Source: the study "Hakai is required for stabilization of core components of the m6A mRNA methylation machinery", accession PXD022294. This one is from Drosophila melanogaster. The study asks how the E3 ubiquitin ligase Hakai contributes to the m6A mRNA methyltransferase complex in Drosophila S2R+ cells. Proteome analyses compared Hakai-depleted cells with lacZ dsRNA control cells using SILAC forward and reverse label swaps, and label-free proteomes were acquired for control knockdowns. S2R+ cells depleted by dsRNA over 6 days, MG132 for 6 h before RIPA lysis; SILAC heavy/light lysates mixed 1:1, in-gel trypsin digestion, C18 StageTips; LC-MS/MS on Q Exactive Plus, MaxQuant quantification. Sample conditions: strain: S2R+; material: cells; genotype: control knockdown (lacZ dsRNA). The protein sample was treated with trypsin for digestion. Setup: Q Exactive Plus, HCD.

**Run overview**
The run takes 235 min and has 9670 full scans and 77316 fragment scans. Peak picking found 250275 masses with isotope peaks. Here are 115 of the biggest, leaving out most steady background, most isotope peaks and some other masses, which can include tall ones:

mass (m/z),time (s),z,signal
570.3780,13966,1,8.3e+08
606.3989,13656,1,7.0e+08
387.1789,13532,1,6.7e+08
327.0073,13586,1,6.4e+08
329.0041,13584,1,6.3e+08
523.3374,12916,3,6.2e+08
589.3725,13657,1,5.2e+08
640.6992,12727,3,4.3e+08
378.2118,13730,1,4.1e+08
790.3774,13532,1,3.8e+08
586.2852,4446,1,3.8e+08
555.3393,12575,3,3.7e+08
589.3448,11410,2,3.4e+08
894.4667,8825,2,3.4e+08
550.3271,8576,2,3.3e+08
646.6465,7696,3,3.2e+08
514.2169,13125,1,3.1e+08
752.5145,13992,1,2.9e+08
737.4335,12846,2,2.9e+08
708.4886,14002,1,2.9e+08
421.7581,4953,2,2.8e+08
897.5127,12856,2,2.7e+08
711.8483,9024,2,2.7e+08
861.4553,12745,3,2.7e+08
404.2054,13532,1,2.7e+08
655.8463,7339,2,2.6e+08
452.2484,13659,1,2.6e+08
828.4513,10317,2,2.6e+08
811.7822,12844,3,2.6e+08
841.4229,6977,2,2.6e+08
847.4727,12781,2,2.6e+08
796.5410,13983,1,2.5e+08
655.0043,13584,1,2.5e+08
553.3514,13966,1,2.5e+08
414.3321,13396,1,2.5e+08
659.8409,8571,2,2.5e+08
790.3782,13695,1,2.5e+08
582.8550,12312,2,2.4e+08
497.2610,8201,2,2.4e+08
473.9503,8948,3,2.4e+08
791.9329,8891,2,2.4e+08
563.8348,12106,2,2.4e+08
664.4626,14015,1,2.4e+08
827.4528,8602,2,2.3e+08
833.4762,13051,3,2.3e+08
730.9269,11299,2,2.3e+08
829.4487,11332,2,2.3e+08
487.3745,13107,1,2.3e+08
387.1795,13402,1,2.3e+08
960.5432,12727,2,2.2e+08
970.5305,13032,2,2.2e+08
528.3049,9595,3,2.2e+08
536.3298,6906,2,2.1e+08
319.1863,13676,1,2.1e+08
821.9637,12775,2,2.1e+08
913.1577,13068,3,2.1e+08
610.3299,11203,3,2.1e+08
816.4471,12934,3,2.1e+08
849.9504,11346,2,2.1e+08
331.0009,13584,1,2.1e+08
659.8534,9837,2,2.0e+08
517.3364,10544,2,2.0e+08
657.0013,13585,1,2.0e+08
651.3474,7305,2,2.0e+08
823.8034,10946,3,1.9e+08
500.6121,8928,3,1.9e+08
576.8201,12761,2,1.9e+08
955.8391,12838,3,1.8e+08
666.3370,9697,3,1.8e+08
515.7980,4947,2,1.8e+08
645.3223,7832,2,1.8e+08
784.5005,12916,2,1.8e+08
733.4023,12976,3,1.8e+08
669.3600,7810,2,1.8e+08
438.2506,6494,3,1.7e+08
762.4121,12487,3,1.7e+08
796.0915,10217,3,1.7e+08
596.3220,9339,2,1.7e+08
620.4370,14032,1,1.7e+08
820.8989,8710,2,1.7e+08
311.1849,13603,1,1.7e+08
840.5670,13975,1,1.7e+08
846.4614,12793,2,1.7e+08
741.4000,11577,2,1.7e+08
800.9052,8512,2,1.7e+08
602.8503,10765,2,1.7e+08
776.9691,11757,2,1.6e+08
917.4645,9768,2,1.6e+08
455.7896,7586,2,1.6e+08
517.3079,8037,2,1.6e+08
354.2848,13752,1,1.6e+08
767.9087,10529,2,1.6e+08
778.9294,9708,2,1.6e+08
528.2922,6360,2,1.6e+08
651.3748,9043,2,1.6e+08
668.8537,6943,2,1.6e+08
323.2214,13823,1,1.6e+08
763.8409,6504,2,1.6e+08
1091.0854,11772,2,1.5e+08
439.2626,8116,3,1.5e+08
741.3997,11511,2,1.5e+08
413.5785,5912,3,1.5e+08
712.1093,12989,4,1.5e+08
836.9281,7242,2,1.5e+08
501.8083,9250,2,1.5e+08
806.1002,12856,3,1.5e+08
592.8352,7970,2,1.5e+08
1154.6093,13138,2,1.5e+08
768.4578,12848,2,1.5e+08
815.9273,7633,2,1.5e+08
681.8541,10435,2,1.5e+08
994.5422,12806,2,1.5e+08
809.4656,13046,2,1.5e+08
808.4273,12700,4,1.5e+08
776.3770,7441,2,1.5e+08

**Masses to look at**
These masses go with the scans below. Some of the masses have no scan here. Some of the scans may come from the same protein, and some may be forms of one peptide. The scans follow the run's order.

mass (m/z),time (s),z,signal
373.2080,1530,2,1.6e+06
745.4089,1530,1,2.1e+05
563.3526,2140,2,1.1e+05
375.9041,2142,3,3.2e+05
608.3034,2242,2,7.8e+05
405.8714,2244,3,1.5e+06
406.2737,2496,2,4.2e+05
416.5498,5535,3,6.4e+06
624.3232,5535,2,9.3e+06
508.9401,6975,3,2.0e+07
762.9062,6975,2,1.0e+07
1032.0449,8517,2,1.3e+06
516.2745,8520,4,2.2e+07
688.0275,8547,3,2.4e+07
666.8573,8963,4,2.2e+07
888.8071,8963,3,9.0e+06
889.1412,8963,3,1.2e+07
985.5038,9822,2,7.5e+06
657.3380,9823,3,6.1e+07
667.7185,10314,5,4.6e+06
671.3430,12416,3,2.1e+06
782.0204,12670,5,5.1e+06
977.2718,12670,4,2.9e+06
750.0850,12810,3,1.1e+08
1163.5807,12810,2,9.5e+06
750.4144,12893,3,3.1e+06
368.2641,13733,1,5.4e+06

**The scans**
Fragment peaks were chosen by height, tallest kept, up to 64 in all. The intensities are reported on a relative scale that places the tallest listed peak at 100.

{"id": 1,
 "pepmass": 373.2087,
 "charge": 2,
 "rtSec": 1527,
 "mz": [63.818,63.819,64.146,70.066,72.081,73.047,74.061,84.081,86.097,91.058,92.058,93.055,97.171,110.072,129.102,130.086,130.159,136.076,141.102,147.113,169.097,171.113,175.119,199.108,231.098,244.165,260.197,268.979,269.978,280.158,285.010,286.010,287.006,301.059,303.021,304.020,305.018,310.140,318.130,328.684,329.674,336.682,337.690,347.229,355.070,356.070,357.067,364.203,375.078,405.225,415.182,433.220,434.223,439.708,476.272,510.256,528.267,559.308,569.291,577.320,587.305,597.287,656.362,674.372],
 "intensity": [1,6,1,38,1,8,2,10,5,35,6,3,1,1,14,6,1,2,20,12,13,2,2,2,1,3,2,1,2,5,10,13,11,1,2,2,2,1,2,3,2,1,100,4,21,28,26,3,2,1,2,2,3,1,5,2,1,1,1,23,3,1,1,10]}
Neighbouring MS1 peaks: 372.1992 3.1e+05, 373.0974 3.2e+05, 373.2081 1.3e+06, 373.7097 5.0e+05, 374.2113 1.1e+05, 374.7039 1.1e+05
Interpretation: APTESLK (0.99)
Source protein: FI04003p (CG1371-RA, B9EQR0)
Fragment ions: 70.07 imm. P | 74.06 imm. T | 84.08 imm. K-17 | 86.10 imm. L/I | 129.10 y(1)-18 | 130.09 y(1)-17 | 141.10 a(2) | 147.11 y(1) | 169.10 b(2) | 171.11 int PT-28 | 199.11 int PT | 231.10 int TE | 260.20 y(2) | 280.16 y(5)-18(2+) | 318.13 int TES | 328.68 y(6)-18(2+) | 337.69 y(6)(2+) | 347.23 y(3) | 364.20 parent-18(2+) | 415.18 int PTES | 476.27 y(4) | 528.27 int PTESL | 559.31 y(5)-18 | 577.32 y(5) | 656.36 y(6)-18 | 674.37 y(6)

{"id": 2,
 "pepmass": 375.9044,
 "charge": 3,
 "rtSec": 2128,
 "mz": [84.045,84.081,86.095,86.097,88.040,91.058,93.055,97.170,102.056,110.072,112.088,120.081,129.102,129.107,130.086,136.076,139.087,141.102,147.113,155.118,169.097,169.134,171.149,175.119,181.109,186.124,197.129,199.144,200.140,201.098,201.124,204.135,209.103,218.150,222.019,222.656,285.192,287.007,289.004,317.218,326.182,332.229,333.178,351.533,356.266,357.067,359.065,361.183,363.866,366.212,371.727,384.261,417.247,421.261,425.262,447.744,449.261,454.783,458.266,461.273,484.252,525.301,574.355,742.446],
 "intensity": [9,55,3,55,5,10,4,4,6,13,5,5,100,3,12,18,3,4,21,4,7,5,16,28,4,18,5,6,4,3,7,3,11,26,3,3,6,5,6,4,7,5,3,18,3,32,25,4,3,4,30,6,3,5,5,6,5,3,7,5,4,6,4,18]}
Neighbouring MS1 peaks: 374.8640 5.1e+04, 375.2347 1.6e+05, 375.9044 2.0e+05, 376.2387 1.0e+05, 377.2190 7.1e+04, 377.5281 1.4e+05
Interpretation: GKVVPAIKDAK (0.99)
Source protein: FI04003p (CG1371-RA, B9EQR0)
Fragment ions: 84.08 imm. K-17 | 86.10 imm. L/I | 88.04 imm. D | 129.10 y(1)-18 | 130.09 y(1)-17 | 147.11 y(1) | 169.10 b(2)-17 | 186.12 b(2) | 200.14 y(2)-18 | 201.12 y(2)-17 | 218.15 y(2) | 285.19 b(3) | 333.18 y(3) | 356.27 a(4) | 371.73 y(7)(2+) | 384.26 b(4) | 421.26 y(8)(2+) | 454.78 b(9)(2+) | 461.27 y(4) | 525.30 int PAIKD | 574.36 y(5) | 742.45 y(7)

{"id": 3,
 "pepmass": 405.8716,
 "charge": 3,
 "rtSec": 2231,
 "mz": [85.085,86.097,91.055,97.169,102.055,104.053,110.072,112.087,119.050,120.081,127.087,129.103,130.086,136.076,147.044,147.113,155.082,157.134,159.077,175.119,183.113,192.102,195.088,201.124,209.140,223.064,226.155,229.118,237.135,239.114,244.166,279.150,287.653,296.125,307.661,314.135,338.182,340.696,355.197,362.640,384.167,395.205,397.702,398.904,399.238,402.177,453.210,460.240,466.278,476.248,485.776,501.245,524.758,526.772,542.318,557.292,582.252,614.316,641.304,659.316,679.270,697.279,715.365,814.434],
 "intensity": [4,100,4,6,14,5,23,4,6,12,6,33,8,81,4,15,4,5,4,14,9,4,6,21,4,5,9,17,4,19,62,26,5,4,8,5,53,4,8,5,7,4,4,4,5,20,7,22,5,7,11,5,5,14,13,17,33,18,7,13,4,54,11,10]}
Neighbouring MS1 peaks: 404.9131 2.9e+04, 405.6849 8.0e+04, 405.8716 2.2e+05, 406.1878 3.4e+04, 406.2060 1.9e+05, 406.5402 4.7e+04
Interpretation: YTHVTGPSEPK (0.99)
Source protein: FI04003p (CG1371-RA, B9EQR0)
Fragment ions: 102.06 imm. E | 110.07 imm. H | 127.09 int GP-28 | 129.10 y(1)-18 | 130.09 y(1)-17 | 136.08 imm. Y | 147.11 y(1) | 155.08 int GP | 159.08 int TG | 183.11 int VT-18 | 201.12 int VT | 209.14 int HV-28 | 226.16 y(2)-18 | 237.14 int HV | 239.11 int TH | 244.17 y(2) | 279.15 y(5)(2+) | 296.13 int PSE-18 | 307.66 y(6)(2+) | 314.14 int PSE | 338.18 int THV | 355.20 y(3)-18 | 384.17 b(3)-18 | 395.21 int HVTG | 402.18 b(3) | 460.24 y(4) | 476.25 y(9)(2+) | 501.25 b(4) | 526.77 y(10)(2+) | 557.29 y(5) | 614.32 y(6) | 641.30 b(6)-18 | 659.32 b(6) | 715.37 y(7) | 814.43 y(8)

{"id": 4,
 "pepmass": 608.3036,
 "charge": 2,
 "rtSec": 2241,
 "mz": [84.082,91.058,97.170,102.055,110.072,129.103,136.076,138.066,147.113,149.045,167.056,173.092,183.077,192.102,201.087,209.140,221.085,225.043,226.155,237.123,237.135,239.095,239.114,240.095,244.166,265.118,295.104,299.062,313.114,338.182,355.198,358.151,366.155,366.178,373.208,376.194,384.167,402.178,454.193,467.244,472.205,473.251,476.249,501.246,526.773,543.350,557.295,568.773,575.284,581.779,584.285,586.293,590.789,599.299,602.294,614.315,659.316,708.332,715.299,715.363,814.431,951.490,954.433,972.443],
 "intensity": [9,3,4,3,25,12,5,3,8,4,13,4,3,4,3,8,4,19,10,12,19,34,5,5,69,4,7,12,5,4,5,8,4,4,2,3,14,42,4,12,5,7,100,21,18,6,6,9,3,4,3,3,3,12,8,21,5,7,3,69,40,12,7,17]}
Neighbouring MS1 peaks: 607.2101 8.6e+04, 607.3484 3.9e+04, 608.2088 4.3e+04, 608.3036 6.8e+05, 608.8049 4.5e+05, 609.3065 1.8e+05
The same neutral mass as scan 3, at another charge and at about the same time. Recurring here: scan 3's y(1), y(2), y(5), y(6), y(7), y(8), y(9)(2+) and y(10)(2+).
Interpretation: YTHVTGPSEPK (0.99)
Source protein: FI04003p (CG1371-RA, B9EQR0)
Fragment ions: 84.08 imm. K-17 | 102.06 imm. E | 110.07 imm. H | 129.10 y(1)-18 | 136.08 imm. Y | 147.11 y(1) | 209.14 int HV-28 | 226.16 y(2)-18 | 237.12 a(2) | 237.14 int HV | 239.11 int TH | 244.17 y(2) | 265.12 b(2) | 338.18 int THV | 355.20 y(3)-18 | 373.21 y(3) | 384.17 b(3)-18 | 402.18 b(3) | 467.24 y(9)-18(2+) | 473.25 a(4) | 476.25 y(9)(2+) | 501.25 b(4) | 526.77 y(10)(2+) | 557.30 y(5) | 584.29 b(5)-18 | 599.30 parent-18(2+) | 602.29 b(5) | 614.32 y(6) | 659.32 b(6) | 715.36 y(7) | 814.43 y(8) | 951.49 y(9) | 954.43 b(9)-18 | 972.44 b(9)

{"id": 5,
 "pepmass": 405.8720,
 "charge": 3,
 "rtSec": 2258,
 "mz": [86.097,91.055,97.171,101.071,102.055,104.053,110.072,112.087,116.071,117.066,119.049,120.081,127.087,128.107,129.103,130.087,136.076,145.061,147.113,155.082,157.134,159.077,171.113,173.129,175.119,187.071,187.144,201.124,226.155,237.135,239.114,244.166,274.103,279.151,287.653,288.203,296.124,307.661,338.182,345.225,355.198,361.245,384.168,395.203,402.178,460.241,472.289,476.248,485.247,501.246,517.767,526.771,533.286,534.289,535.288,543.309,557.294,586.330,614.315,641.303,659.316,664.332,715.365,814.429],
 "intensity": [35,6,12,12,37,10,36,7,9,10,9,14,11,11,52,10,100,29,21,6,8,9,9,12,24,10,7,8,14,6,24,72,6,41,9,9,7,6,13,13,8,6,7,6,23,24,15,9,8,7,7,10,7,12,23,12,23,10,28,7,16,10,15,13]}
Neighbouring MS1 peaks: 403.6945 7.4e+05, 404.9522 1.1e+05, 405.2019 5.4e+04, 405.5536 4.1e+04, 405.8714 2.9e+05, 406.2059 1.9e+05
Same precursor as scan 3 and at about the same time. Shared peaks include that scan's y(5), y(5)(2+), y(6), y(6)(2+), y(7), y(8), y(9)(2+) and y(10)(2+).
Interpretation: YTHVTGPSEPK (0.99)
Source protein: FI04003p (CG1371-RA, B9EQR0)
Fragment ions: 102.06 imm. E | 110.07 imm. H | 127.09 int GP-28 | 129.10 y(1)-18 | 130.09 y(1)-17 | 136.08 imm. Y | 147.11 y(1) | 155.08 int GP | 159.08 int TG | 173.13 int VT-28 | 201.12 int VT | 226.16 y(2)-18 | 237.14 int HV | 239.11 int TH | 244.17 y(2) | 279.15 y(5)(2+) | 307.66 y(6)(2+) | 338.18 int THV | 355.20 y(3)-18 | 384.17 b(3)-18 | 395.20 int HVTG | 402.18 b(3) | 460.24 y(4) | 476.25 y(9)(2+) | 501.25 b(4) | 517.77 y(10)-18(2+) | 526.77 y(10)(2+) | 557.29 y(5) | 614.32 y(6) | 641.30 b(6)-18 | 659.32 b(6) | 715.37 y(7) | 814.43 y(8)

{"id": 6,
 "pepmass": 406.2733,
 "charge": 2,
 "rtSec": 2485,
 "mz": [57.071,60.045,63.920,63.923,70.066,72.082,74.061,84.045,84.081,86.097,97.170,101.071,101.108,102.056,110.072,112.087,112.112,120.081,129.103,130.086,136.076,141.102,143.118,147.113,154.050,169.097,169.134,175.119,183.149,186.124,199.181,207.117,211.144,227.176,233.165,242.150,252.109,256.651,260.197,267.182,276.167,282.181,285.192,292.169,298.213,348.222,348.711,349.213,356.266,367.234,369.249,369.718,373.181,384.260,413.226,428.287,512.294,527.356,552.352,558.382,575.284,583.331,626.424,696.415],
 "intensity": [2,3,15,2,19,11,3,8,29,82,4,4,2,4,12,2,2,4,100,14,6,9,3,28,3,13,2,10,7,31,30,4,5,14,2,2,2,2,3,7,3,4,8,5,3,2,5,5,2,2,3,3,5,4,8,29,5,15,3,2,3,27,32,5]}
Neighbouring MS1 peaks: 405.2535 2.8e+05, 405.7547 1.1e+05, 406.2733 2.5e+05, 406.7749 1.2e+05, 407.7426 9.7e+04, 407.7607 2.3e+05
Against scan 2, the neutral mass is about 314.16 Da lighter. The peaks in common include scan 2's b(2), b(3), b(4) and y(1). Shifted by that mass: that scan's y(5) to 260.20 (y(2) here), y(7) to 428.29 (y(4) here).
Interpretation: GKVVPAIK (0.99)
Source protein: FI04003p (CG1371-RA, B9EQR0)
Fragment ions: 70.07 imm. P | 72.08 imm. V | 84.08 imm. K-17 | 86.10 imm. L/I | 101.11 imm. K | 129.10 y(1)-18 | 130.09 y(1)-17 | 147.11 y(1) | 169.10 b(2)-17 | 186.12 b(2) | 260.20 y(2) | 267.18 b(3)-18 | 282.18 int PAI | 285.19 b(3) | 356.27 a(4) | 367.23 b(4)-17 | 369.25 y(7)-17(2+) | 384.26 b(4) | 428.29 y(4) | 527.36 y(5) | 552.35 b(6) | 626.42 y(6)

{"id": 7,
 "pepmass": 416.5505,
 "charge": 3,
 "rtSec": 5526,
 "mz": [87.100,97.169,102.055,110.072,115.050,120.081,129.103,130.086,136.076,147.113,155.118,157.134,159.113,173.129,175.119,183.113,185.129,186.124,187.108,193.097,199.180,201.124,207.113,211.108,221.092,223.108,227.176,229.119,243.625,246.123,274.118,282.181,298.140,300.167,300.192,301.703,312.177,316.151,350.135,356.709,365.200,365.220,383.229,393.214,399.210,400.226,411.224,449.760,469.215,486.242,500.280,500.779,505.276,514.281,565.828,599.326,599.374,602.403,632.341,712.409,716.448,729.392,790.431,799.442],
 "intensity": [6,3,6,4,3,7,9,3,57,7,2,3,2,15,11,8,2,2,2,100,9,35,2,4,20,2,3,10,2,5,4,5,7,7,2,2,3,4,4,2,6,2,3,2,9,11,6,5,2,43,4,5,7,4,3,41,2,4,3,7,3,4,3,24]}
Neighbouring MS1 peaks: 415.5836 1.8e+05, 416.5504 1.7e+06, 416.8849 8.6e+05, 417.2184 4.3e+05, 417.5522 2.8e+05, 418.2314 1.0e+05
Interpretation: GYEVSIISSHR (0.99)
Source protein: FI04003p (CG1371-RA, B9EQR0)
Fragment ions: 102.06 imm. E | 110.07 imm. H | 136.08 imm. Y | 159.11 int VS-28 | 173.13 int SI-28 | 175.12 y(1) | 183.11 int SI-18 | 187.11 int VS | 193.10 a(2) | 199.18 int II-28 | 201.12 int SI | 211.11 int EV-18 | 221.09 b(2) | 227.18 int II | 229.12 int EV | 243.63 y(4)(2+) | 282.18 int VSI-18 | 298.14 int EVS-18 | 300.17 y(5)(2+) | 300.19 int VSI | 312.18 y(2) | 316.15 int EVS | 350.14 b(3) | 356.71 y(6)(2+) | 399.21 y(3) | 400.23 y(7)(2+) | 449.76 y(8)(2+) | 469.22 y(4)-17 | 486.24 y(4) | 505.28 y(9)-18(2+) | 514.28 y(9)(2+) | 599.33 y(5) | 712.41 y(6) | 799.44 y(7)

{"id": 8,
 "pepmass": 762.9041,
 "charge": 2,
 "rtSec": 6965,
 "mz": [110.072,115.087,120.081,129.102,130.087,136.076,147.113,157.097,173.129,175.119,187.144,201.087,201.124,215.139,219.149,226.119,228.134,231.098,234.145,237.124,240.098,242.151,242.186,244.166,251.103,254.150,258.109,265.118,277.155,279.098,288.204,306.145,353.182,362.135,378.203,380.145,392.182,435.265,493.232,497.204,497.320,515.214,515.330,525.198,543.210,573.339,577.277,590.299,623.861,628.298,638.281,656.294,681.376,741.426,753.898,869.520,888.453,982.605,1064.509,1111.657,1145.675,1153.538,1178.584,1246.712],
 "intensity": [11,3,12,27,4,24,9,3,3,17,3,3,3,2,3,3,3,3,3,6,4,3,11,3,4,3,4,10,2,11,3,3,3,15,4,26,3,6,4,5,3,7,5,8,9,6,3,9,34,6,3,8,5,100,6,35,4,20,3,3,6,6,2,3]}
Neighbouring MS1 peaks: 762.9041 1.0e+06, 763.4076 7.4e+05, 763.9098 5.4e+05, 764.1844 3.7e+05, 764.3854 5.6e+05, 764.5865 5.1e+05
Interpretation: YDTYLKPEQVLR (0.99)
Source protein: FI04003p (CG1371-RA, B9EQR0)
Fragment ions: 136.08 imm. Y | 175.12 y(1) | 228.13 int QV | 237.12 int TY-28 | 240.10 int EQ-18 | 242.19 int LK | 251.10 a(2) | 258.11 int EQ | 265.12 int TY | 277.16 int YL | 279.10 b(2) | 288.20 y(2) | 362.14 b(3)-18 | 378.20 int TYL | 380.15 b(3) | 435.27 y(7)(2+) | 493.23 int DTYL | 497.32 y(4)-18 | 515.21 a(4) | 515.33 y(4) | 525.20 b(4)-18 | 543.21 b(4) | 573.34 y(9)(2+) | 623.86 y(10)(2+) | 628.30 a(5) | 638.28 b(5)-18 | 656.29 b(5) | 681.38 y(11)(2+) | 741.43 y(6) | 753.90 parent-18(2+) | 869.52 y(7) | 982.61 y(8) | 1145.68 y(9) | 1246.71 y(10)

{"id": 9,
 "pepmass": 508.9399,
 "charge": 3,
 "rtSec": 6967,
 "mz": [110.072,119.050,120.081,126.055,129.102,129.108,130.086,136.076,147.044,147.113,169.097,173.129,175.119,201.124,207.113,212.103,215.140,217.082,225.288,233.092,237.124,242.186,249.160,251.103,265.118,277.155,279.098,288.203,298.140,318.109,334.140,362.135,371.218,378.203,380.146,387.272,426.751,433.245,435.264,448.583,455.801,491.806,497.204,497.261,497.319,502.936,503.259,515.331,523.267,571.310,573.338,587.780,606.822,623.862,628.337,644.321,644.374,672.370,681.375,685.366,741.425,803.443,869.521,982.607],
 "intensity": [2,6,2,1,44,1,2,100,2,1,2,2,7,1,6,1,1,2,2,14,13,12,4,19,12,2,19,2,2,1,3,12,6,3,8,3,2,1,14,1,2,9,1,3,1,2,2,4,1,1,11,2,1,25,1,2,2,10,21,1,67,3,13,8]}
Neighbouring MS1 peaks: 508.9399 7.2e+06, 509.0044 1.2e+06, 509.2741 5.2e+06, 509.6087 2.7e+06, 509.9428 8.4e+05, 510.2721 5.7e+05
Same neutral mass as scan 8, in a different charge state and at about the same time. The peaks in common include that scan's y(4), y(6), y(7), y(7)(2+), y(8), y(9)(2+), y(10)(2+) and y(11)(2+).
Interpretation: YDTYLKPEQVLR (0.99)
Source protein: FI04003p (CG1371-RA, B9EQR0)
Fragment ions: 136.08 imm. Y | 175.12 y(1) | 217.08 int DT | 237.12 int TY-28 | 242.19 int LK | 249.16 int YL-28 | 251.10 a(2) | 265.12 int TY | 277.16 int YL | 279.10 b(2) | 288.20 y(2) | 362.14 b(3)-18 | 371.22 y(6)(2+) | 378.20 int TYL | 380.15 b(3) | 387.27 y(3) | 426.75 y(7)-17(2+) | 435.26 y(7)(2+) | 491.81 y(8)(2+) | 497.32 y(4)-18 | 502.94 parent-18(3+) | 515.33 y(4) | 573.34 y(9)(2+) | 623.86 y(10)(2+) | 644.37 y(5) | 672.37 y(11)-18(2+) | 681.38 y(11)(2+) | 741.43 y(6) | 869.52 y(7) | 982.61 y(8)

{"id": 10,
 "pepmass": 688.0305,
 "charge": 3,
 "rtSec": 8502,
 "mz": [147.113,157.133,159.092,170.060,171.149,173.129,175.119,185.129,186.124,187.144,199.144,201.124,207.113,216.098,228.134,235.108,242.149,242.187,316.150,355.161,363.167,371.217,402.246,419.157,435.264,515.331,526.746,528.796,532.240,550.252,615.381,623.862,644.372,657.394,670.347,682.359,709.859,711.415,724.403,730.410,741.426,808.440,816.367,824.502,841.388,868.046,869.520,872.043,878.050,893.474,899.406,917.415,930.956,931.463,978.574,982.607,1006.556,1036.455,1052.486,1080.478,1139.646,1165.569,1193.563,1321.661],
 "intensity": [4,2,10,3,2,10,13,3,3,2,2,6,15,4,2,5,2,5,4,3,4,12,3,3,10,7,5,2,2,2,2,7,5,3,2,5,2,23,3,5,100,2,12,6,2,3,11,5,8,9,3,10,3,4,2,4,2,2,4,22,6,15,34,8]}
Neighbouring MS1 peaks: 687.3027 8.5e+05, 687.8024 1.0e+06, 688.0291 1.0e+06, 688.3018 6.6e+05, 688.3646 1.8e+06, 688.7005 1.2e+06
Compared with scan 9, the neutral mass is about 537.27 Da heavier. Shared peaks include scan 9's y(4), y(5), y(6), y(6)(2+), y(7), y(7)(2+), y(8) and y(10)(2+). Moved by the same mass: that scan's b(2) to 816.37 (b(6) here), b(3) to 917.42 (b(7) here).
Interpretation: FAYRYDTYLKPEQVLR (0.99)
Source protein: FI04003p (CG1371-RA, B9EQR0)
Fragment ions: 175.12 y(1) | 207.11 int AY-28 | 228.13 int QV | 235.11 int AY | 242.19 int LK | 355.16 int PEQ | 371.22 y(6)(2+) | 435.26 y(7)(2+) | 515.33 y(4) | 623.86 y(10)(2+) | 644.37 y(5) | 682.36 parent-17(3+) | 709.86 b(11)(2+) | 724.40 y(6)-17 | 741.43 y(6) | 816.37 b(6) | 869.52 y(7) | 899.41 b(7)-18 | 917.42 b(7) | 982.61 y(8) | 1052.49 a(8) | 1080.48 b(8) | 1165.57 a(9) | 1193.56 b(9) | 1321.66 b(10)
Another precursor seems to contribute: TNFYAESGGQIYDQGALVK, 3+, precursor 687.67. Ions: 147.11 y(1) | 216.10 b(2) | 363.17 b(3) | 615.38 y(6) | 730.41 y(7) | 893.47 y(8) | 1006.56 y(9)

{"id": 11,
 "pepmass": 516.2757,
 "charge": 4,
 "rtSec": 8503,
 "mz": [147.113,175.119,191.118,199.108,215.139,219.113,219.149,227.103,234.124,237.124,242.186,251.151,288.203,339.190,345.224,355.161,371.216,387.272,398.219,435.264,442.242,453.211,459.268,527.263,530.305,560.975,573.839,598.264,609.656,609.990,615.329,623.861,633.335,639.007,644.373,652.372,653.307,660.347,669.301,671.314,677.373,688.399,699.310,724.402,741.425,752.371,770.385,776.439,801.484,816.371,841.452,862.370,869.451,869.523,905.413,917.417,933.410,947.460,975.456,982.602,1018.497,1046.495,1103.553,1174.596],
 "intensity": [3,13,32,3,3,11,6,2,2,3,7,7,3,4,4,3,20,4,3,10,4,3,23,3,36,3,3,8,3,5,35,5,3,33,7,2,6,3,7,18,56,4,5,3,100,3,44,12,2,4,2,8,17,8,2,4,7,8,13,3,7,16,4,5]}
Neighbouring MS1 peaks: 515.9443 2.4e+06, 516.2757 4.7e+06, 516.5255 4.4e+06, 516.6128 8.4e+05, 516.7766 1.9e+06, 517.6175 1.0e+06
The same neutral mass as scan 10, at another charge and at about the same time. Shared peaks include scan 10's y(1), y(5), y(6), y(6)(2+), y(7), y(7)(2+), y(8) and y(10)(2+).
Interpretation: FAYRYDTYLKPEQVLR (0.99)
Source protein: FI04003p (CG1371-RA, B9EQR0)
Fragment ions: 175.12 y(1) | 191.12 a(2) | 199.11 int PE-28 | 219.11 b(2) | 227.10 int PE | 242.19 int LK | 288.20 y(2) | 355.16 int PEQ | 371.22 y(6)(2+) | 387.27 y(3) | 435.26 y(7)(2+) | 560.98 y(13)(3+) | 598.26 int YRYD | 615.33 y(14)(3+) | 623.86 y(10)(2+) | 639.01 y(15)(3+) | 644.37 y(5) | 724.40 y(6)-17 | 741.43 y(6) | 816.37 b(6) | 869.52 y(7) | 917.42 b(7) | 982.60 y(8)

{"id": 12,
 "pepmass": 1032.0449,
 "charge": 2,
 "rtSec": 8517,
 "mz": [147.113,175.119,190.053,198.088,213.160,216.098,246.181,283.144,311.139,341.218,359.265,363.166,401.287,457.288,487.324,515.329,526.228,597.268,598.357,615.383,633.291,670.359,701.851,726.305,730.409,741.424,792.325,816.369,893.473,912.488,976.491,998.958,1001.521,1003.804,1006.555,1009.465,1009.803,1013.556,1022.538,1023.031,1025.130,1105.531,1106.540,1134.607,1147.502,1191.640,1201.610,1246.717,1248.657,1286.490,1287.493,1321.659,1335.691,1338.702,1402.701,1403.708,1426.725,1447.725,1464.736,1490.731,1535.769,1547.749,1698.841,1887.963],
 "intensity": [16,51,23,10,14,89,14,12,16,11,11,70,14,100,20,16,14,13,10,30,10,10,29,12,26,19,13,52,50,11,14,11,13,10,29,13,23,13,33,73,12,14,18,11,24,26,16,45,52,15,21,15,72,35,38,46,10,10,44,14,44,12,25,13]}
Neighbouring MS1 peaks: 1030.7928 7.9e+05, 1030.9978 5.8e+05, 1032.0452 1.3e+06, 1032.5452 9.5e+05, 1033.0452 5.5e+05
Interpretation: FAYRYDTYLKPEQVLR with an M+1 precursor (0.60); or other (0.40)
Source protein: FI04003p (CG1371-RA, B9EQR0), if the peptide is right
Fragment ions: 175.12 y(1) | 515.33 y(4) | 741.42 y(6) | 816.37 b(6) | 1022.54 parent-18(2+) | 1023.03 parent-17(2+) | 1246.72 y(10) | 1321.66 b(10) | 1547.75 b(12) | 1887.96 b(15)

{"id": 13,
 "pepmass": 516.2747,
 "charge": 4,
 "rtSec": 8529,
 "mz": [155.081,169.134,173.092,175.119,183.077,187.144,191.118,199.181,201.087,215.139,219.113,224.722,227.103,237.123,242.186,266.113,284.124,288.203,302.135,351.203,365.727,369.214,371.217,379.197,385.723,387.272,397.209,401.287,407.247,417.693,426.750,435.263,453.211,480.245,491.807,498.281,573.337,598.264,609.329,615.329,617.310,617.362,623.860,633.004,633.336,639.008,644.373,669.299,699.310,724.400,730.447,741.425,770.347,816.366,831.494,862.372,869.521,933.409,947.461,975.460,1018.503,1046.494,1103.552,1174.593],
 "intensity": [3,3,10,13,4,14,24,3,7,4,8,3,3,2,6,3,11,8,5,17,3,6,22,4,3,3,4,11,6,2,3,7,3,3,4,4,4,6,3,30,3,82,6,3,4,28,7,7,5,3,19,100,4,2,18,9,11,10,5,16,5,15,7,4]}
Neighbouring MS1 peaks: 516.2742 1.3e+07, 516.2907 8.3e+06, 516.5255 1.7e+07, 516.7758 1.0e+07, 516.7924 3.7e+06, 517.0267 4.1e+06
The same neutral mass as scan 10, at another charge and at about the same time. Shared peaks include scan 10's b(6), y(1), y(5), y(6), y(6)(2+), y(7), y(7)(2+) and y(10)(2+).
Interpretation: FAYRYDTYLKPEQVLR (0.99)
Source protein: FI04003p (CG1371-RA, B9EQR0)
Fragment ions: 175.12 y(1) | 191.12 a(2) | 219.11 b(2) | 227.10 int PE | 242.19 int LK | 288.20 y(2) | 371.22 y(6)(2+) | 387.27 y(3) | 426.75 y(7)-17(2+) | 435.26 y(7)(2+) | 491.81 y(8)(2+) | 573.34 y(9)(2+) | 598.26 int YRYD | 615.33 y(14)(3+) | 623.86 y(10)(2+) | 639.01 y(15)(3+) | 644.37 y(5) | 724.40 y(6)-17 | 741.43 y(6) | 816.37 b(6) | 869.52 y(7)

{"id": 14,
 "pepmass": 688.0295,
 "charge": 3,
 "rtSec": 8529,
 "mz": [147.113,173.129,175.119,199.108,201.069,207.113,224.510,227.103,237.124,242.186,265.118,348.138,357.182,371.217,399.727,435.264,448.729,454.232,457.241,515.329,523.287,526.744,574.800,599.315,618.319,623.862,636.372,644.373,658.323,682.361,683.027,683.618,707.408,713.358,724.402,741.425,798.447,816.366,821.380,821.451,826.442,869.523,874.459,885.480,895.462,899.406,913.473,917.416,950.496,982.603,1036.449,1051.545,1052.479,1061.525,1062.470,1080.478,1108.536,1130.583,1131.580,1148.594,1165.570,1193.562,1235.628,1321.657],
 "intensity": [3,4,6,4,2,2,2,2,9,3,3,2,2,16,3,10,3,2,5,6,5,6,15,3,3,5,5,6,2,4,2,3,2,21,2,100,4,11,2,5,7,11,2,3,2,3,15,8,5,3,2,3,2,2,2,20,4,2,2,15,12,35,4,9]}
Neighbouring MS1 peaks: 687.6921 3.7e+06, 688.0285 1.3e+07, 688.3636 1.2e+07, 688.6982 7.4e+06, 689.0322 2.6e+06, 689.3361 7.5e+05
Same precursor as scan 10 and at about the same time. Shared peaks include scan 10's y(4), y(5), y(6), y(6)(2+), y(7), y(7)(2+), y(8) and y(10)(2+).
Interpretation: FAYRYDTYLKPEQVLR (0.99)
Source protein: FI04003p (CG1371-RA, B9EQR0)
Fragment ions: 175.12 y(1) | 199.11 int PE-28 | 227.10 int PE | 237.12 int TY-28 | 242.19 int LK | 265.12 int TY | 371.22 y(6)(2+) | 435.26 y(7)(2+) | 454.23 int PEQV | 515.33 y(4) | 623.86 y(10)(2+) | 644.37 y(5) | 682.36 parent-17(3+) | 724.40 y(6)-17 | 741.43 y(6) | 816.37 b(6) | 869.52 y(7) | 899.41 b(7)-18 | 917.42 b(7) | 982.60 y(8) | 1052.48 a(8) | 1062.47 b(8)-18 | 1080.48 b(8) | 1165.57 a(9) | 1193.56 b(9) | 1321.66 b(10)
Another precursor seems to contribute: AREIENISPTENAISAFAK, 3+, precursor 687.69. Ions: 147.11 y(1) | 523.29 y(5) | 599.32 b(5) | 636.37 y(6) | 707.41 y(7) | 713.36 b(6) | 821.45 y(8) | 826.44 b(7) | 913.47 b(8) | 950.50 y(9) | 1051.55 y(10) | 1148.59 y(11) | 1235.63 y(12)

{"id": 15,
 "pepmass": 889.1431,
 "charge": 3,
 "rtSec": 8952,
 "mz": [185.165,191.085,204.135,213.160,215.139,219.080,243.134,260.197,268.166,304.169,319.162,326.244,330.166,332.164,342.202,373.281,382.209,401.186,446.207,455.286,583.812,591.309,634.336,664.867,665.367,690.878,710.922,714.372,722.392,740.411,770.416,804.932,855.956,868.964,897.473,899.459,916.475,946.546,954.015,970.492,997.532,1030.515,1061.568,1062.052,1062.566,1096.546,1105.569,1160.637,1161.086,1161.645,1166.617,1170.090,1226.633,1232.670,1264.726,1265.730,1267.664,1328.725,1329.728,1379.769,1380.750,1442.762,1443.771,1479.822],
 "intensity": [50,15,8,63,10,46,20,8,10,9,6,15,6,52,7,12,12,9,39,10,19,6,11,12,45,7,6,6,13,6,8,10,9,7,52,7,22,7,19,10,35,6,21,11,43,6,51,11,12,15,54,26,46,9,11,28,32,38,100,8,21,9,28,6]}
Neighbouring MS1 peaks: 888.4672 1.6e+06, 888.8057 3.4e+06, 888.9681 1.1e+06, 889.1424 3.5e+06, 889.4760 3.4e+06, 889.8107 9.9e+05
Interpretation: LVLESESLGQEVITPVAESHKVDGK with an M+1 precursor (0.99)
Source protein: FI04003p (CG1371-RA, B9EQR0)
Fragment ions: 185.17 a(2) | 204.14 y(2) | 213.16 b(2) | 215.14 int IT | 243.13 int LE | 268.17 int PVA | 319.16 y(3) | 326.24 b(3) | 330.17 int LES | 342.20 int VLE | 455.29 b(4) | 583.81 y(11)(2+) | 634.34 y(12)(2+) | 665.37 y(6)-18 | 690.88 y(13)(2+) | 740.41 y(14)(2+) | 770.42 y(7) | 804.93 y(15)(2+) | 868.96 y(16)(2+) | 897.47 y(17)(2+) | 899.46 y(8) | 954.02 y(18)(2+) | 970.49 y(9) | 997.53 y(19)(2+) | 1062.05 y(20)(2+) | 1105.57 y(21)(2+) | 1161.09 y(22)-18(2+) | 1166.62 y(11) | 1170.09 y(22)(2+) | 1226.63 y(23)(2+) | 1267.66 y(12) | 1380.75 y(13) | 1479.82 y(14)

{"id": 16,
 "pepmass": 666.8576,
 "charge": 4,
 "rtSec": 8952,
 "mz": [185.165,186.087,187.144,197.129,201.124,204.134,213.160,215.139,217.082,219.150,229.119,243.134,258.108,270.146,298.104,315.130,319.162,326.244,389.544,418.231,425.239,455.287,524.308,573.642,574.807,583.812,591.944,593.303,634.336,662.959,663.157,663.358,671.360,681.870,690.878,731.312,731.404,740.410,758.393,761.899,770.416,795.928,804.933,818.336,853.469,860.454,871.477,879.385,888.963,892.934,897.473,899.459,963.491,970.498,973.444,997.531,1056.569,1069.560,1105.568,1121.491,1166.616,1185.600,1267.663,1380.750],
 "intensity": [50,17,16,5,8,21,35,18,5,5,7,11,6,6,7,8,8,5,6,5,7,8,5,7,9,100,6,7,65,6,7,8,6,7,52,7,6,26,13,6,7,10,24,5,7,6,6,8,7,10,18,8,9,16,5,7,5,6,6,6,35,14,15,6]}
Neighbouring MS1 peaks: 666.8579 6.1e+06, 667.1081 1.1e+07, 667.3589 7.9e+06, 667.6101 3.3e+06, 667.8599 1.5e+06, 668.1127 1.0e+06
Interpretation: LVLESESLGQEVITPVAESHKVDGK (0.99)
Source protein: FI04003p (CG1371-RA, B9EQR0)
Fragment ions: 185.17 a(2) | 186.09 int GQ | 187.14 int IT-28 | 197.13 int PV | 201.12 int SL | 204.13 y(2) | 213.16 b(2) | 215.14 int IT | 217.08 int ES | 229.12 int EV | 243.13 int LE | 258.11 int QE | 315.13 int GQE | 319.16 y(3) | 326.24 b(3) | 389.54 y(11)(3+) | 418.23 y(4) | 455.29 b(4) | 524.31 b(5)-18 | 574.81 y(11)-18(2+) | 583.81 y(11)(2+) | 634.34 y(12)(2+) | 671.36 b(6) | 681.87 y(13)-18(2+) | 690.88 y(13)(2+) | 731.40 y(14)-18(2+) | 740.41 y(14)(2+) | 758.39 b(7) | 770.42 y(7) | 795.93 y(15)-18(2+) | 804.93 y(15)(2+) | 853.47 b(8)-18 | 860.45 y(16)-17(2+) | 871.48 b(8) | 888.96 y(17)-17(2+) | 897.47 y(17)(2+) | 899.46 y(8) | 970.50 y(9) | 997.53 y(19)(2+) | 1069.56 y(10) | 1105.57 y(21)(2+) | 1166.62 y(11) | 1185.60 b(11) | 1267.66 y(12) | 1380.75 y(13)

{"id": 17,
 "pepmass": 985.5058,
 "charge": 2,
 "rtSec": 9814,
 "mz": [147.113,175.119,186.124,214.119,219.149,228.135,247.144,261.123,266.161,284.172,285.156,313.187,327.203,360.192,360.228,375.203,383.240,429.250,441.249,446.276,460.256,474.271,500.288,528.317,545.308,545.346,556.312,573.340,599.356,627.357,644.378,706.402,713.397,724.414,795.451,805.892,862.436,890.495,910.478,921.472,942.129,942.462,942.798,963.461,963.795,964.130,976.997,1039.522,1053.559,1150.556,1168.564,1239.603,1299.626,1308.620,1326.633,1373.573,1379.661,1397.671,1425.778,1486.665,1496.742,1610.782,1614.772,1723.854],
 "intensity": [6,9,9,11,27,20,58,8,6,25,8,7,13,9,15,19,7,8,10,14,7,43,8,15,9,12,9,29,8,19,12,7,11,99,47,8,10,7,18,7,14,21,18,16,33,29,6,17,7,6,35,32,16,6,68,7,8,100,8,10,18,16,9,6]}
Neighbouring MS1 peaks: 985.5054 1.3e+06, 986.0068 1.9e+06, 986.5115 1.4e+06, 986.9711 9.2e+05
Interpretation: VFLNVASAEEDAPPFVHK (0.99)
Source protein: FI04003p (CG1371-RA, B9EQR0)
Fragment ions: 147.11 y(1) | 186.12 int NV-28 | 214.12 int NV | 219.15 a(2) | 228.14 int LN | 247.14 b(2) | 266.16 y(2)-18 | 284.17 y(2) | 285.16 int NVA | 327.20 int LNV | 360.23 b(3) | 375.20 int FLN | 383.24 y(3) | 441.25 int PPFV | 446.28 a(4) | 474.27 b(4) | 545.35 a(5) | 556.31 b(5)-17 | 573.34 b(5) | 627.36 y(5) | 644.38 b(6) | 713.40 b(7)-18 | 724.41 y(6) | 795.45 y(7) | 805.89 y(15)(2+) | 862.44 y(16)(2+) | 910.48 y(8) | 977.00 parent-17(2+) | 1039.52 y(9) | 1150.56 y(10)-18 | 1168.56 y(10) | 1239.60 y(11) | 1308.62 y(12)-18 | 1326.63 y(12) | 1379.66 y(13)-18 | 1397.67 y(13) | 1496.74 y(14) | 1610.78 y(15) | 1723.85 y(16)

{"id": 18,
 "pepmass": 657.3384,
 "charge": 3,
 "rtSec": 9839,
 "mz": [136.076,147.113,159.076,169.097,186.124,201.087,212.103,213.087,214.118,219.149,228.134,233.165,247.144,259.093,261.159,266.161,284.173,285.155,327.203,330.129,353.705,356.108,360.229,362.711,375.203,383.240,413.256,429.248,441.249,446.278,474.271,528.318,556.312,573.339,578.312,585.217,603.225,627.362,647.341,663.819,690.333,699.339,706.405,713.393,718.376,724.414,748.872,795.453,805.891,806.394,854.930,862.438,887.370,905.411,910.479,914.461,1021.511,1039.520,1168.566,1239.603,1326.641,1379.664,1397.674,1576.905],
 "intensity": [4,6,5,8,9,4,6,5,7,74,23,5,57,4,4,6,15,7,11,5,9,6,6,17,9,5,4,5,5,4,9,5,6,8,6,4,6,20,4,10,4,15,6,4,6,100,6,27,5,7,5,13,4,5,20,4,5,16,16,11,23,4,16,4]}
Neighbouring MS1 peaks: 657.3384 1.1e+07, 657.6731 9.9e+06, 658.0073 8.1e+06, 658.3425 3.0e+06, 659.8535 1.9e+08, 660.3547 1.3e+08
Same neutral mass as scan 17, in a different charge state and at about the same time. The peaks in common include scan 17's y(8), y(9), y(10), y(11), y(12), y(13), y(15)(2+) and y(16)(2+).
Interpretation: VFLNVASAEEDAPPFVHK (0.99)
Source protein: FI04003p (CG1371-RA, B9EQR0)
Fragment ions: 147.11 y(1) | 159.08 int AS | 169.10 int AP | 186.12 int NV-28 | 201.09 int AE | 214.12 int NV | 219.15 a(2) | 228.13 int LN | 233.17 int FL-28 | 247.14 b(2) | 259.09 int EE | 261.16 int FL | 266.16 y(2)-18 | 284.17 y(2) | 285.16 int NVA | 327.20 int LNV | 330.13 int AEE | 360.23 b(3) | 362.71 y(6)(2+) | 375.20 int FLN | 383.24 y(3) | 441.25 int PPFV | 446.28 a(4) | 474.27 b(4) | 556.31 b(5)-17 | 573.34 b(5) | 578.31 int PPFVH | 627.36 y(5) | 663.82 y(12)(2+) | 690.33 y(13)-18(2+) | 699.34 y(13)(2+) | 713.39 b(7)-18 | 724.41 y(6) | 748.87 y(14)(2+) | 795.45 y(7) | 805.89 y(15)(2+) | 806.39 y(15)(2+) 13C | 862.44 y(16)(2+) | 910.48 y(8) | 914.46 b(9)-17 | 1021.51 y(9)-18 | 1039.52 y(9) | 1168.57 y(10) | 1239.60 y(11) | 1326.64 y(12) | 1379.66 y(13)-18 | 1397.67 y(13)

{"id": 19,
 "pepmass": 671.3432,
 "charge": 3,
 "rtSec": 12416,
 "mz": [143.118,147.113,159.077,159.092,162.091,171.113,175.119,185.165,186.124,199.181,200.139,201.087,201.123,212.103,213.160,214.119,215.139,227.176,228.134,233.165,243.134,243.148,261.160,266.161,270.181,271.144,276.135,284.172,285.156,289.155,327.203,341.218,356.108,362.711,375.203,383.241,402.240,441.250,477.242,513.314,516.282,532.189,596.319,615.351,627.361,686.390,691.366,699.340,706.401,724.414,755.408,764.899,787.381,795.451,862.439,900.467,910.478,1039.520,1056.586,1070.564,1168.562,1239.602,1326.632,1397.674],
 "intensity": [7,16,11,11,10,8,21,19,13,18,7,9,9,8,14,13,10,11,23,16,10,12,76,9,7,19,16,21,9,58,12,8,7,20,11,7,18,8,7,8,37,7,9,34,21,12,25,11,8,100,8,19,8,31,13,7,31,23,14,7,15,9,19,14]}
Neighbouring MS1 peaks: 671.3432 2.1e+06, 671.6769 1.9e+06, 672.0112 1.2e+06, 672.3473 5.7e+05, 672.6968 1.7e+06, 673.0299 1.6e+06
Compared with scan 17, this peptide measures about 42.01 Da heavier. The peaks in common include that scan's y(7), y(8), y(9), y(10), y(11), y(12), y(13) and y(16)(2+). Moved by the same mass: scan 17's b(2) to 289.16, b(3) to 402.24, b(4) to 516.28, b(5) to 615.35, b(6) to 686.39.
Interpretation: [Acetyl]-VFLNVASAEEDAPPFVHK (0.90)
Source protein: FI04003p (CG1371-RA, B9EQR0)
Fragment ions: 143.12 int VA-28 | 147.11 y(1) | 159.08 int AS | 171.11 int VA | 186.12 int NV-28 | 200.14 int LN-28 | 201.09 int AE | 214.12 int NV | 228.13 int LN | 261.16 a(2) | 266.16 y(2)-18 | 271.14 b(2)-18 | 284.17 y(2) | 285.16 int NVA | 289.16 b(2) | 327.20 int LNV | 362.71 y(6)(2+) | 375.20 int FLN | 383.24 y(3) | 402.24 b(3) | 441.25 int PPFV | 516.28 b(4) | 615.35 b(5) | 627.36 y(5) | 686.39 b(6) | 699.34 y(13)(2+) | 724.41 y(6) | 755.41 b(7)-18 | 795.45 y(7) | 862.44 y(16)(2+) | 910.48 y(8) | 1039.52 y(9) | 1168.56 y(10) | 1239.60 y(11) | 1326.63 y(12) | 1397.67 y(13)

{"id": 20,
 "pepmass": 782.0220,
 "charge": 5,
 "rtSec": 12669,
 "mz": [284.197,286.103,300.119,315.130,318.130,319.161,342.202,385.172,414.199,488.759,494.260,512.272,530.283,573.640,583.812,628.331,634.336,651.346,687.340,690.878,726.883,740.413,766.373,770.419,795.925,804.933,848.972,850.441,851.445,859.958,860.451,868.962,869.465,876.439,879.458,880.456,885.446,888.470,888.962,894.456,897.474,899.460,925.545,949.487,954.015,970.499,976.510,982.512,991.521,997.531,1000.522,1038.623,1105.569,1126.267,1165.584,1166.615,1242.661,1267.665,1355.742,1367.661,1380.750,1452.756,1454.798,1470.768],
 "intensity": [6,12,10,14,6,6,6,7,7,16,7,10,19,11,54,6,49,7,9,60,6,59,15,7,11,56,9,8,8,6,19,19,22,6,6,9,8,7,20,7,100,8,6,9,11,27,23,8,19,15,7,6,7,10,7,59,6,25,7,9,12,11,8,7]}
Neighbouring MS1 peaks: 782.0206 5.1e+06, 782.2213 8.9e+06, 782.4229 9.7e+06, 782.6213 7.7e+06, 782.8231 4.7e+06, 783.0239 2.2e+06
Against scan 16, the neutral mass is about 1241.67 Da heavier. Recurring here: that scan's y(12)(2+), y(13), y(13)(2+), y(14)(2+), y(15)(2+), y(17)(2+), y(19)(2+) and y(21)(2+).
Interpretation: VLSTEPTADSIKLVLESESLGQEVITPVAESHKVDGK (0.90)
Source protein: FI04003p (CG1371-RA, B9EQR0)
Fragment ions: 300.12 int STE-18 | 315.13 int GQE | 318.13 int STE | 319.16 y(3) | 342.20 int VLE | 385.17 int PTAD | 414.20 int GQEV | 512.27 b(5)-18 | 530.28 b(5) | 583.81 y(11)(2+) | 634.34 y(12)(2+) | 690.88 y(13)(2+) | 740.41 y(14)(2+) | 770.42 y(7) | 795.93 y(15)-18(2+) | 804.93 y(15)(2+) | 848.97 b(16)(2+) | 859.96 y(16)-18(2+) | 860.45 y(16)-17(2+) | 868.96 y(16)(2+) | 869.47 y(16)(2+) 13C | 888.47 y(17)-18(2+) | 888.96 y(17)-17(2+) | 897.47 y(17)(2+) | 899.46 y(8) | 954.02 y(18)(2+) | 970.50 y(9) | 991.52 b(19)-18(2+) | 997.53 y(19)(2+) | 1000.52 b(19)(2+) | 1105.57 y(21)(2+) | 1126.27 y(32)(3+) | 1166.62 y(11) | 1242.66 b(12) | 1267.67 y(12) | 1355.74 b(13) | 1380.75 y(13) | 1454.80 b(14)

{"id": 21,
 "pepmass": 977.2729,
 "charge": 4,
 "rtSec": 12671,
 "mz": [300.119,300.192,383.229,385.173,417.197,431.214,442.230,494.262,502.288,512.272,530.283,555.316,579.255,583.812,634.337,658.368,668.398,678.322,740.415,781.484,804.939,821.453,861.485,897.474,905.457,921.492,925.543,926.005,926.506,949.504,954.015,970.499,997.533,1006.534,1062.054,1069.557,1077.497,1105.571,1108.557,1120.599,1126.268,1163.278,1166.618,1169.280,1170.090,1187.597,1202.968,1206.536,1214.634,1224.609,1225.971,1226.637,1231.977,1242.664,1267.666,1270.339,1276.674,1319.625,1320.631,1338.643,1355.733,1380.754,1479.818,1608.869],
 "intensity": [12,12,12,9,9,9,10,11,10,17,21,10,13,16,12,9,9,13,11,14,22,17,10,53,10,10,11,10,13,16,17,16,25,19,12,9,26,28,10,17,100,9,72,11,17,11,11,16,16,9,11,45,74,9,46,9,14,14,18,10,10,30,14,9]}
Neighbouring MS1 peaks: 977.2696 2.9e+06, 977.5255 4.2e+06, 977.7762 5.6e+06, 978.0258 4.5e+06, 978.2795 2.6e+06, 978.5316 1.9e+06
Same neutral mass as scan 20, in a different charge state and at about the same time. Recurring here: scan 20's y(13), y(14)(2+), y(15)(2+), y(17)(2+), y(18)(2+), y(19)(2+), y(21)(2+) and y(32)(3+).
Interpretation: VLSTEPTADSIKLVLESESLGQEVITPVAESHKVDGK (0.99)
Source protein: FI04003p (CG1371-RA, B9EQR0)
Fragment ions: 300.19 b(3) | 383.23 b(4)-18 | 385.17 int PTAD | 417.20 int SESL | 431.21 int LSTE | 502.29 a(5) | 512.27 b(5)-18 | 530.28 b(5) | 583.81 y(11)(2+) | 634.34 y(12)(2+) | 740.42 y(14)(2+) | 804.94 y(15)(2+) | 897.47 y(17)(2+) | 954.02 y(18)(2+) | 970.50 y(9) | 997.53 y(19)(2+) | 1062.05 y(20)(2+) | 1069.56 y(10) | 1105.57 y(21)(2+) | 1126.27 y(32)(3+) | 1166.62 y(11) | 1169.28 y(33)(3+) | 1170.09 y(22)(2+) | 1202.97 y(34)(3+) | 1226.64 y(23)(2+) | 1231.98 y(35)(3+) | 1242.66 b(12) | 1267.67 y(12) | 1355.73 b(13) | 1380.75 y(13) | 1479.82 y(14) | 1608.87 y(15)

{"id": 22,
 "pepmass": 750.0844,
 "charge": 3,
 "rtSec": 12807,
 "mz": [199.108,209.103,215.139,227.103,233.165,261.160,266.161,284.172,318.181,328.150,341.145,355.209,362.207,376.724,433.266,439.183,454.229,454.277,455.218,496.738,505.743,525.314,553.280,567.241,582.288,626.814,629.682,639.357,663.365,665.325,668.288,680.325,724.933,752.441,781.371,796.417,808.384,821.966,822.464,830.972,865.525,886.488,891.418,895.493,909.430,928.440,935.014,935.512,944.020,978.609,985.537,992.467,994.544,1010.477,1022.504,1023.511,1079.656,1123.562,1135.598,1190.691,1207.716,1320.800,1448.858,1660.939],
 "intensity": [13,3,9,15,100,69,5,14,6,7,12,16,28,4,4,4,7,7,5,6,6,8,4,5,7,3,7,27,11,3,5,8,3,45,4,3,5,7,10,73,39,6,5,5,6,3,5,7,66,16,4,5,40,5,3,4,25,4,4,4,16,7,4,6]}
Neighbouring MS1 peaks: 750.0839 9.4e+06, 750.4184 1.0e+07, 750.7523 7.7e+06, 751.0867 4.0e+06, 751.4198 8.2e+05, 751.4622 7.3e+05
Interpretation: FITPEPDQLQTLIINAVAHK (0.99)
Source protein: FI04003p (CG1371-RA, B9EQR0)
Fragment ions: 199.11 int TP | 209.10 int AH | 215.14 int IT | 227.10 int PE | 233.17 a(2) | 261.16 b(2) | 266.16 y(2)-18 | 284.17 y(2) | 328.15 int TPE | 341.15 int PDQ | 355.21 y(3) | 362.21 b(3) | 376.72 y(7)(2+) | 433.27 y(8)(2+) | 439.18 int PEPD | 454.23 int PDQL | 454.28 y(4) | 525.31 y(5) | 567.24 int PEPDQ | 582.29 int PDQLQ | 629.68 y(17)(3+) | 639.36 y(6) | 663.37 y(18)(3+) | 680.33 int PEPDQL | 724.93 y(13)(2+) | 752.44 y(7) | 821.97 y(15)-18(2+) | 822.46 y(15)-17(2+) | 830.97 y(15)(2+) | 865.53 y(8) | 886.49 y(16)-18(2+) | 895.49 y(16)(2+) | 928.44 b(8) | 935.01 y(17)-18(2+) | 935.51 y(17)-17(2+) | 944.02 y(17)(2+) | 978.61 y(9) | 985.54 y(18)-18(2+) | 994.54 y(18)(2+) | 1023.51 b(9)-18 | 1079.66 y(10) | 1190.69 y(11)-17 | 1207.72 y(11) | 1320.80 y(12) | 1448.86 y(13) | 1660.94 y(15)

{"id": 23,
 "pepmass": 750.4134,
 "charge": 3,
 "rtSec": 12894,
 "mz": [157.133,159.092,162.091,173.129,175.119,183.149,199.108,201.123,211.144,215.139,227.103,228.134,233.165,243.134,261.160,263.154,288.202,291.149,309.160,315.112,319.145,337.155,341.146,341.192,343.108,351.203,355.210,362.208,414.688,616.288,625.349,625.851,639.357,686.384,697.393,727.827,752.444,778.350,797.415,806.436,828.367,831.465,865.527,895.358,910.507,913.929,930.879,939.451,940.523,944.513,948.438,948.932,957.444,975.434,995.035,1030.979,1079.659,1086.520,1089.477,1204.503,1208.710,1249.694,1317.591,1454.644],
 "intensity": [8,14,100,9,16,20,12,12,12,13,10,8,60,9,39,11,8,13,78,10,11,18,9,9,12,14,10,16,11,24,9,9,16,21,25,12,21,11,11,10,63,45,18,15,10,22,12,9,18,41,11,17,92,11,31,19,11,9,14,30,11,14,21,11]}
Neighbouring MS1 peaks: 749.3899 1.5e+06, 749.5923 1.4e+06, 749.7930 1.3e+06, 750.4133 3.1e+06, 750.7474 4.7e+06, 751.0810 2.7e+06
Compared with scan 22, the neutral mass is about 0.99 Da heavier. The peaks in common include scan 22's b(2), b(3), y(3), y(6), y(7), y(8) and y(10). Shifted by that mass, divided by the ion's charge: scan 22's y(11) to 1208.71, y(15)(2+) to 831.47, y(17)(2+) to 944.51, y(18)(2+) to 995.04.
Interpretation: FITPEPDQLQ[Deamidated]TLIINAVAHK (0.80); or FITPEPDQ[Deamidated]LQTLIINAVAHK (0.05)
The fragments leave the site open.
Source protein: FI04003p (CG1371-RA, B9EQR0)
Fragment ions under the best match: 233.17 a(2) | 261.16 b(2) | 341.15 int PDQ | 355.21 y(3) | 362.21 b(3) | 639.36 y(6) | 752.44 y(7) | 831.47 y(15)(2+) | 865.53 y(8) | 944.51 y(17)(2+) | 995.04 y(18)(2+) | 1079.66 y(10) | 1208.71 y(11)

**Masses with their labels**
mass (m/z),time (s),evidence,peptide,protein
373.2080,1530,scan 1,APTESLK,FI04003p (B9EQR0)
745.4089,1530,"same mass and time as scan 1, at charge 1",APTESLK,FI04003p (B9EQR0)
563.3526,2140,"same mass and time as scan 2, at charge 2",GKVVPAIKDAK,FI04003p (B9EQR0)
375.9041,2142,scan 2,GKVVPAIKDAK,FI04003p (B9EQR0)
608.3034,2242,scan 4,YTHVTGPSEPK,FI04003p (B9EQR0)
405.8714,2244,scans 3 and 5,YTHVTGPSEPK,FI04003p (B9EQR0)
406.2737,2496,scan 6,GKVVPAIK,FI04003p (B9EQR0)
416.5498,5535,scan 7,GYEVSIISSHR,FI04003p (B9EQR0)
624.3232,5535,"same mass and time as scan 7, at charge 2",GYEVSIISSHR,FI04003p (B9EQR0)
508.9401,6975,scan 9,YDTYLKPEQVLR,FI04003p (B9EQR0)
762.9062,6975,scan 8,YDTYLKPEQVLR,FI04003p (B9EQR0)
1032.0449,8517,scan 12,FAYRYDTYLKPEQVLR with an M+1 precursor (uncertain),"FI04003p (B9EQR0), if the peptide is right"
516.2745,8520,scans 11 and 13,FAYRYDTYLKPEQVLR,FI04003p (B9EQR0)
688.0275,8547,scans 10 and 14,FAYRYDTYLKPEQVLR,FI04003p (B9EQR0)
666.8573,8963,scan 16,LVLESESLGQEVITPVAESHKVDGK,FI04003p (B9EQR0)
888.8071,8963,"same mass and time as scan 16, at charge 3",LVLESESLGQEVITPVAESHKVDGK,FI04003p (B9EQR0)
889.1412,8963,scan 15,LVLESESLGQEVITPVAESHKVDGK with an M+1 precursor,FI04003p (B9EQR0)
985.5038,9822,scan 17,VFLNVASAEEDAPPFVHK,FI04003p (B9EQR0)
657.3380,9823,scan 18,VFLNVASAEEDAPPFVHK,FI04003p (B9EQR0)
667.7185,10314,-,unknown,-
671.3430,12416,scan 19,[Acetyl]-VFLNVASAEEDAPPFVHK,FI04003p (B9EQR0)
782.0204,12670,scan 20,VLSTEPTADSIKLVLESESLGQEVITPVAESHKVDGK,FI04003p (B9EQR0)
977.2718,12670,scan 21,VLSTEPTADSIKLVLESESLGQEVITPVAESHKVDGK,FI04003p (B9EQR0)
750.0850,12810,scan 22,FITPEPDQLQTLIINAVAHK,FI04003p (B9EQR0)
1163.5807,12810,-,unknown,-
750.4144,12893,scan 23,FITPEPDQLQ[Deamidated]TLIINAVAHK (site uncertain),FI04003p (B9EQR0)
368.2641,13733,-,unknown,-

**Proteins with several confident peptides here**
- Scans 1, 2, 3, 4, 5, 6, 7, 8, 9, 10, 11, 13, 14, 15, 16, 17, 18, 19, 20, 21, 22 and 23: 11 peptides of FI04003p (CG1371-RA, B9EQR0). These scans cover residues 556-584, 589-606, 640-659, 664-716 and 756-766 of its 1200 residues. Scan 12 may belong here too.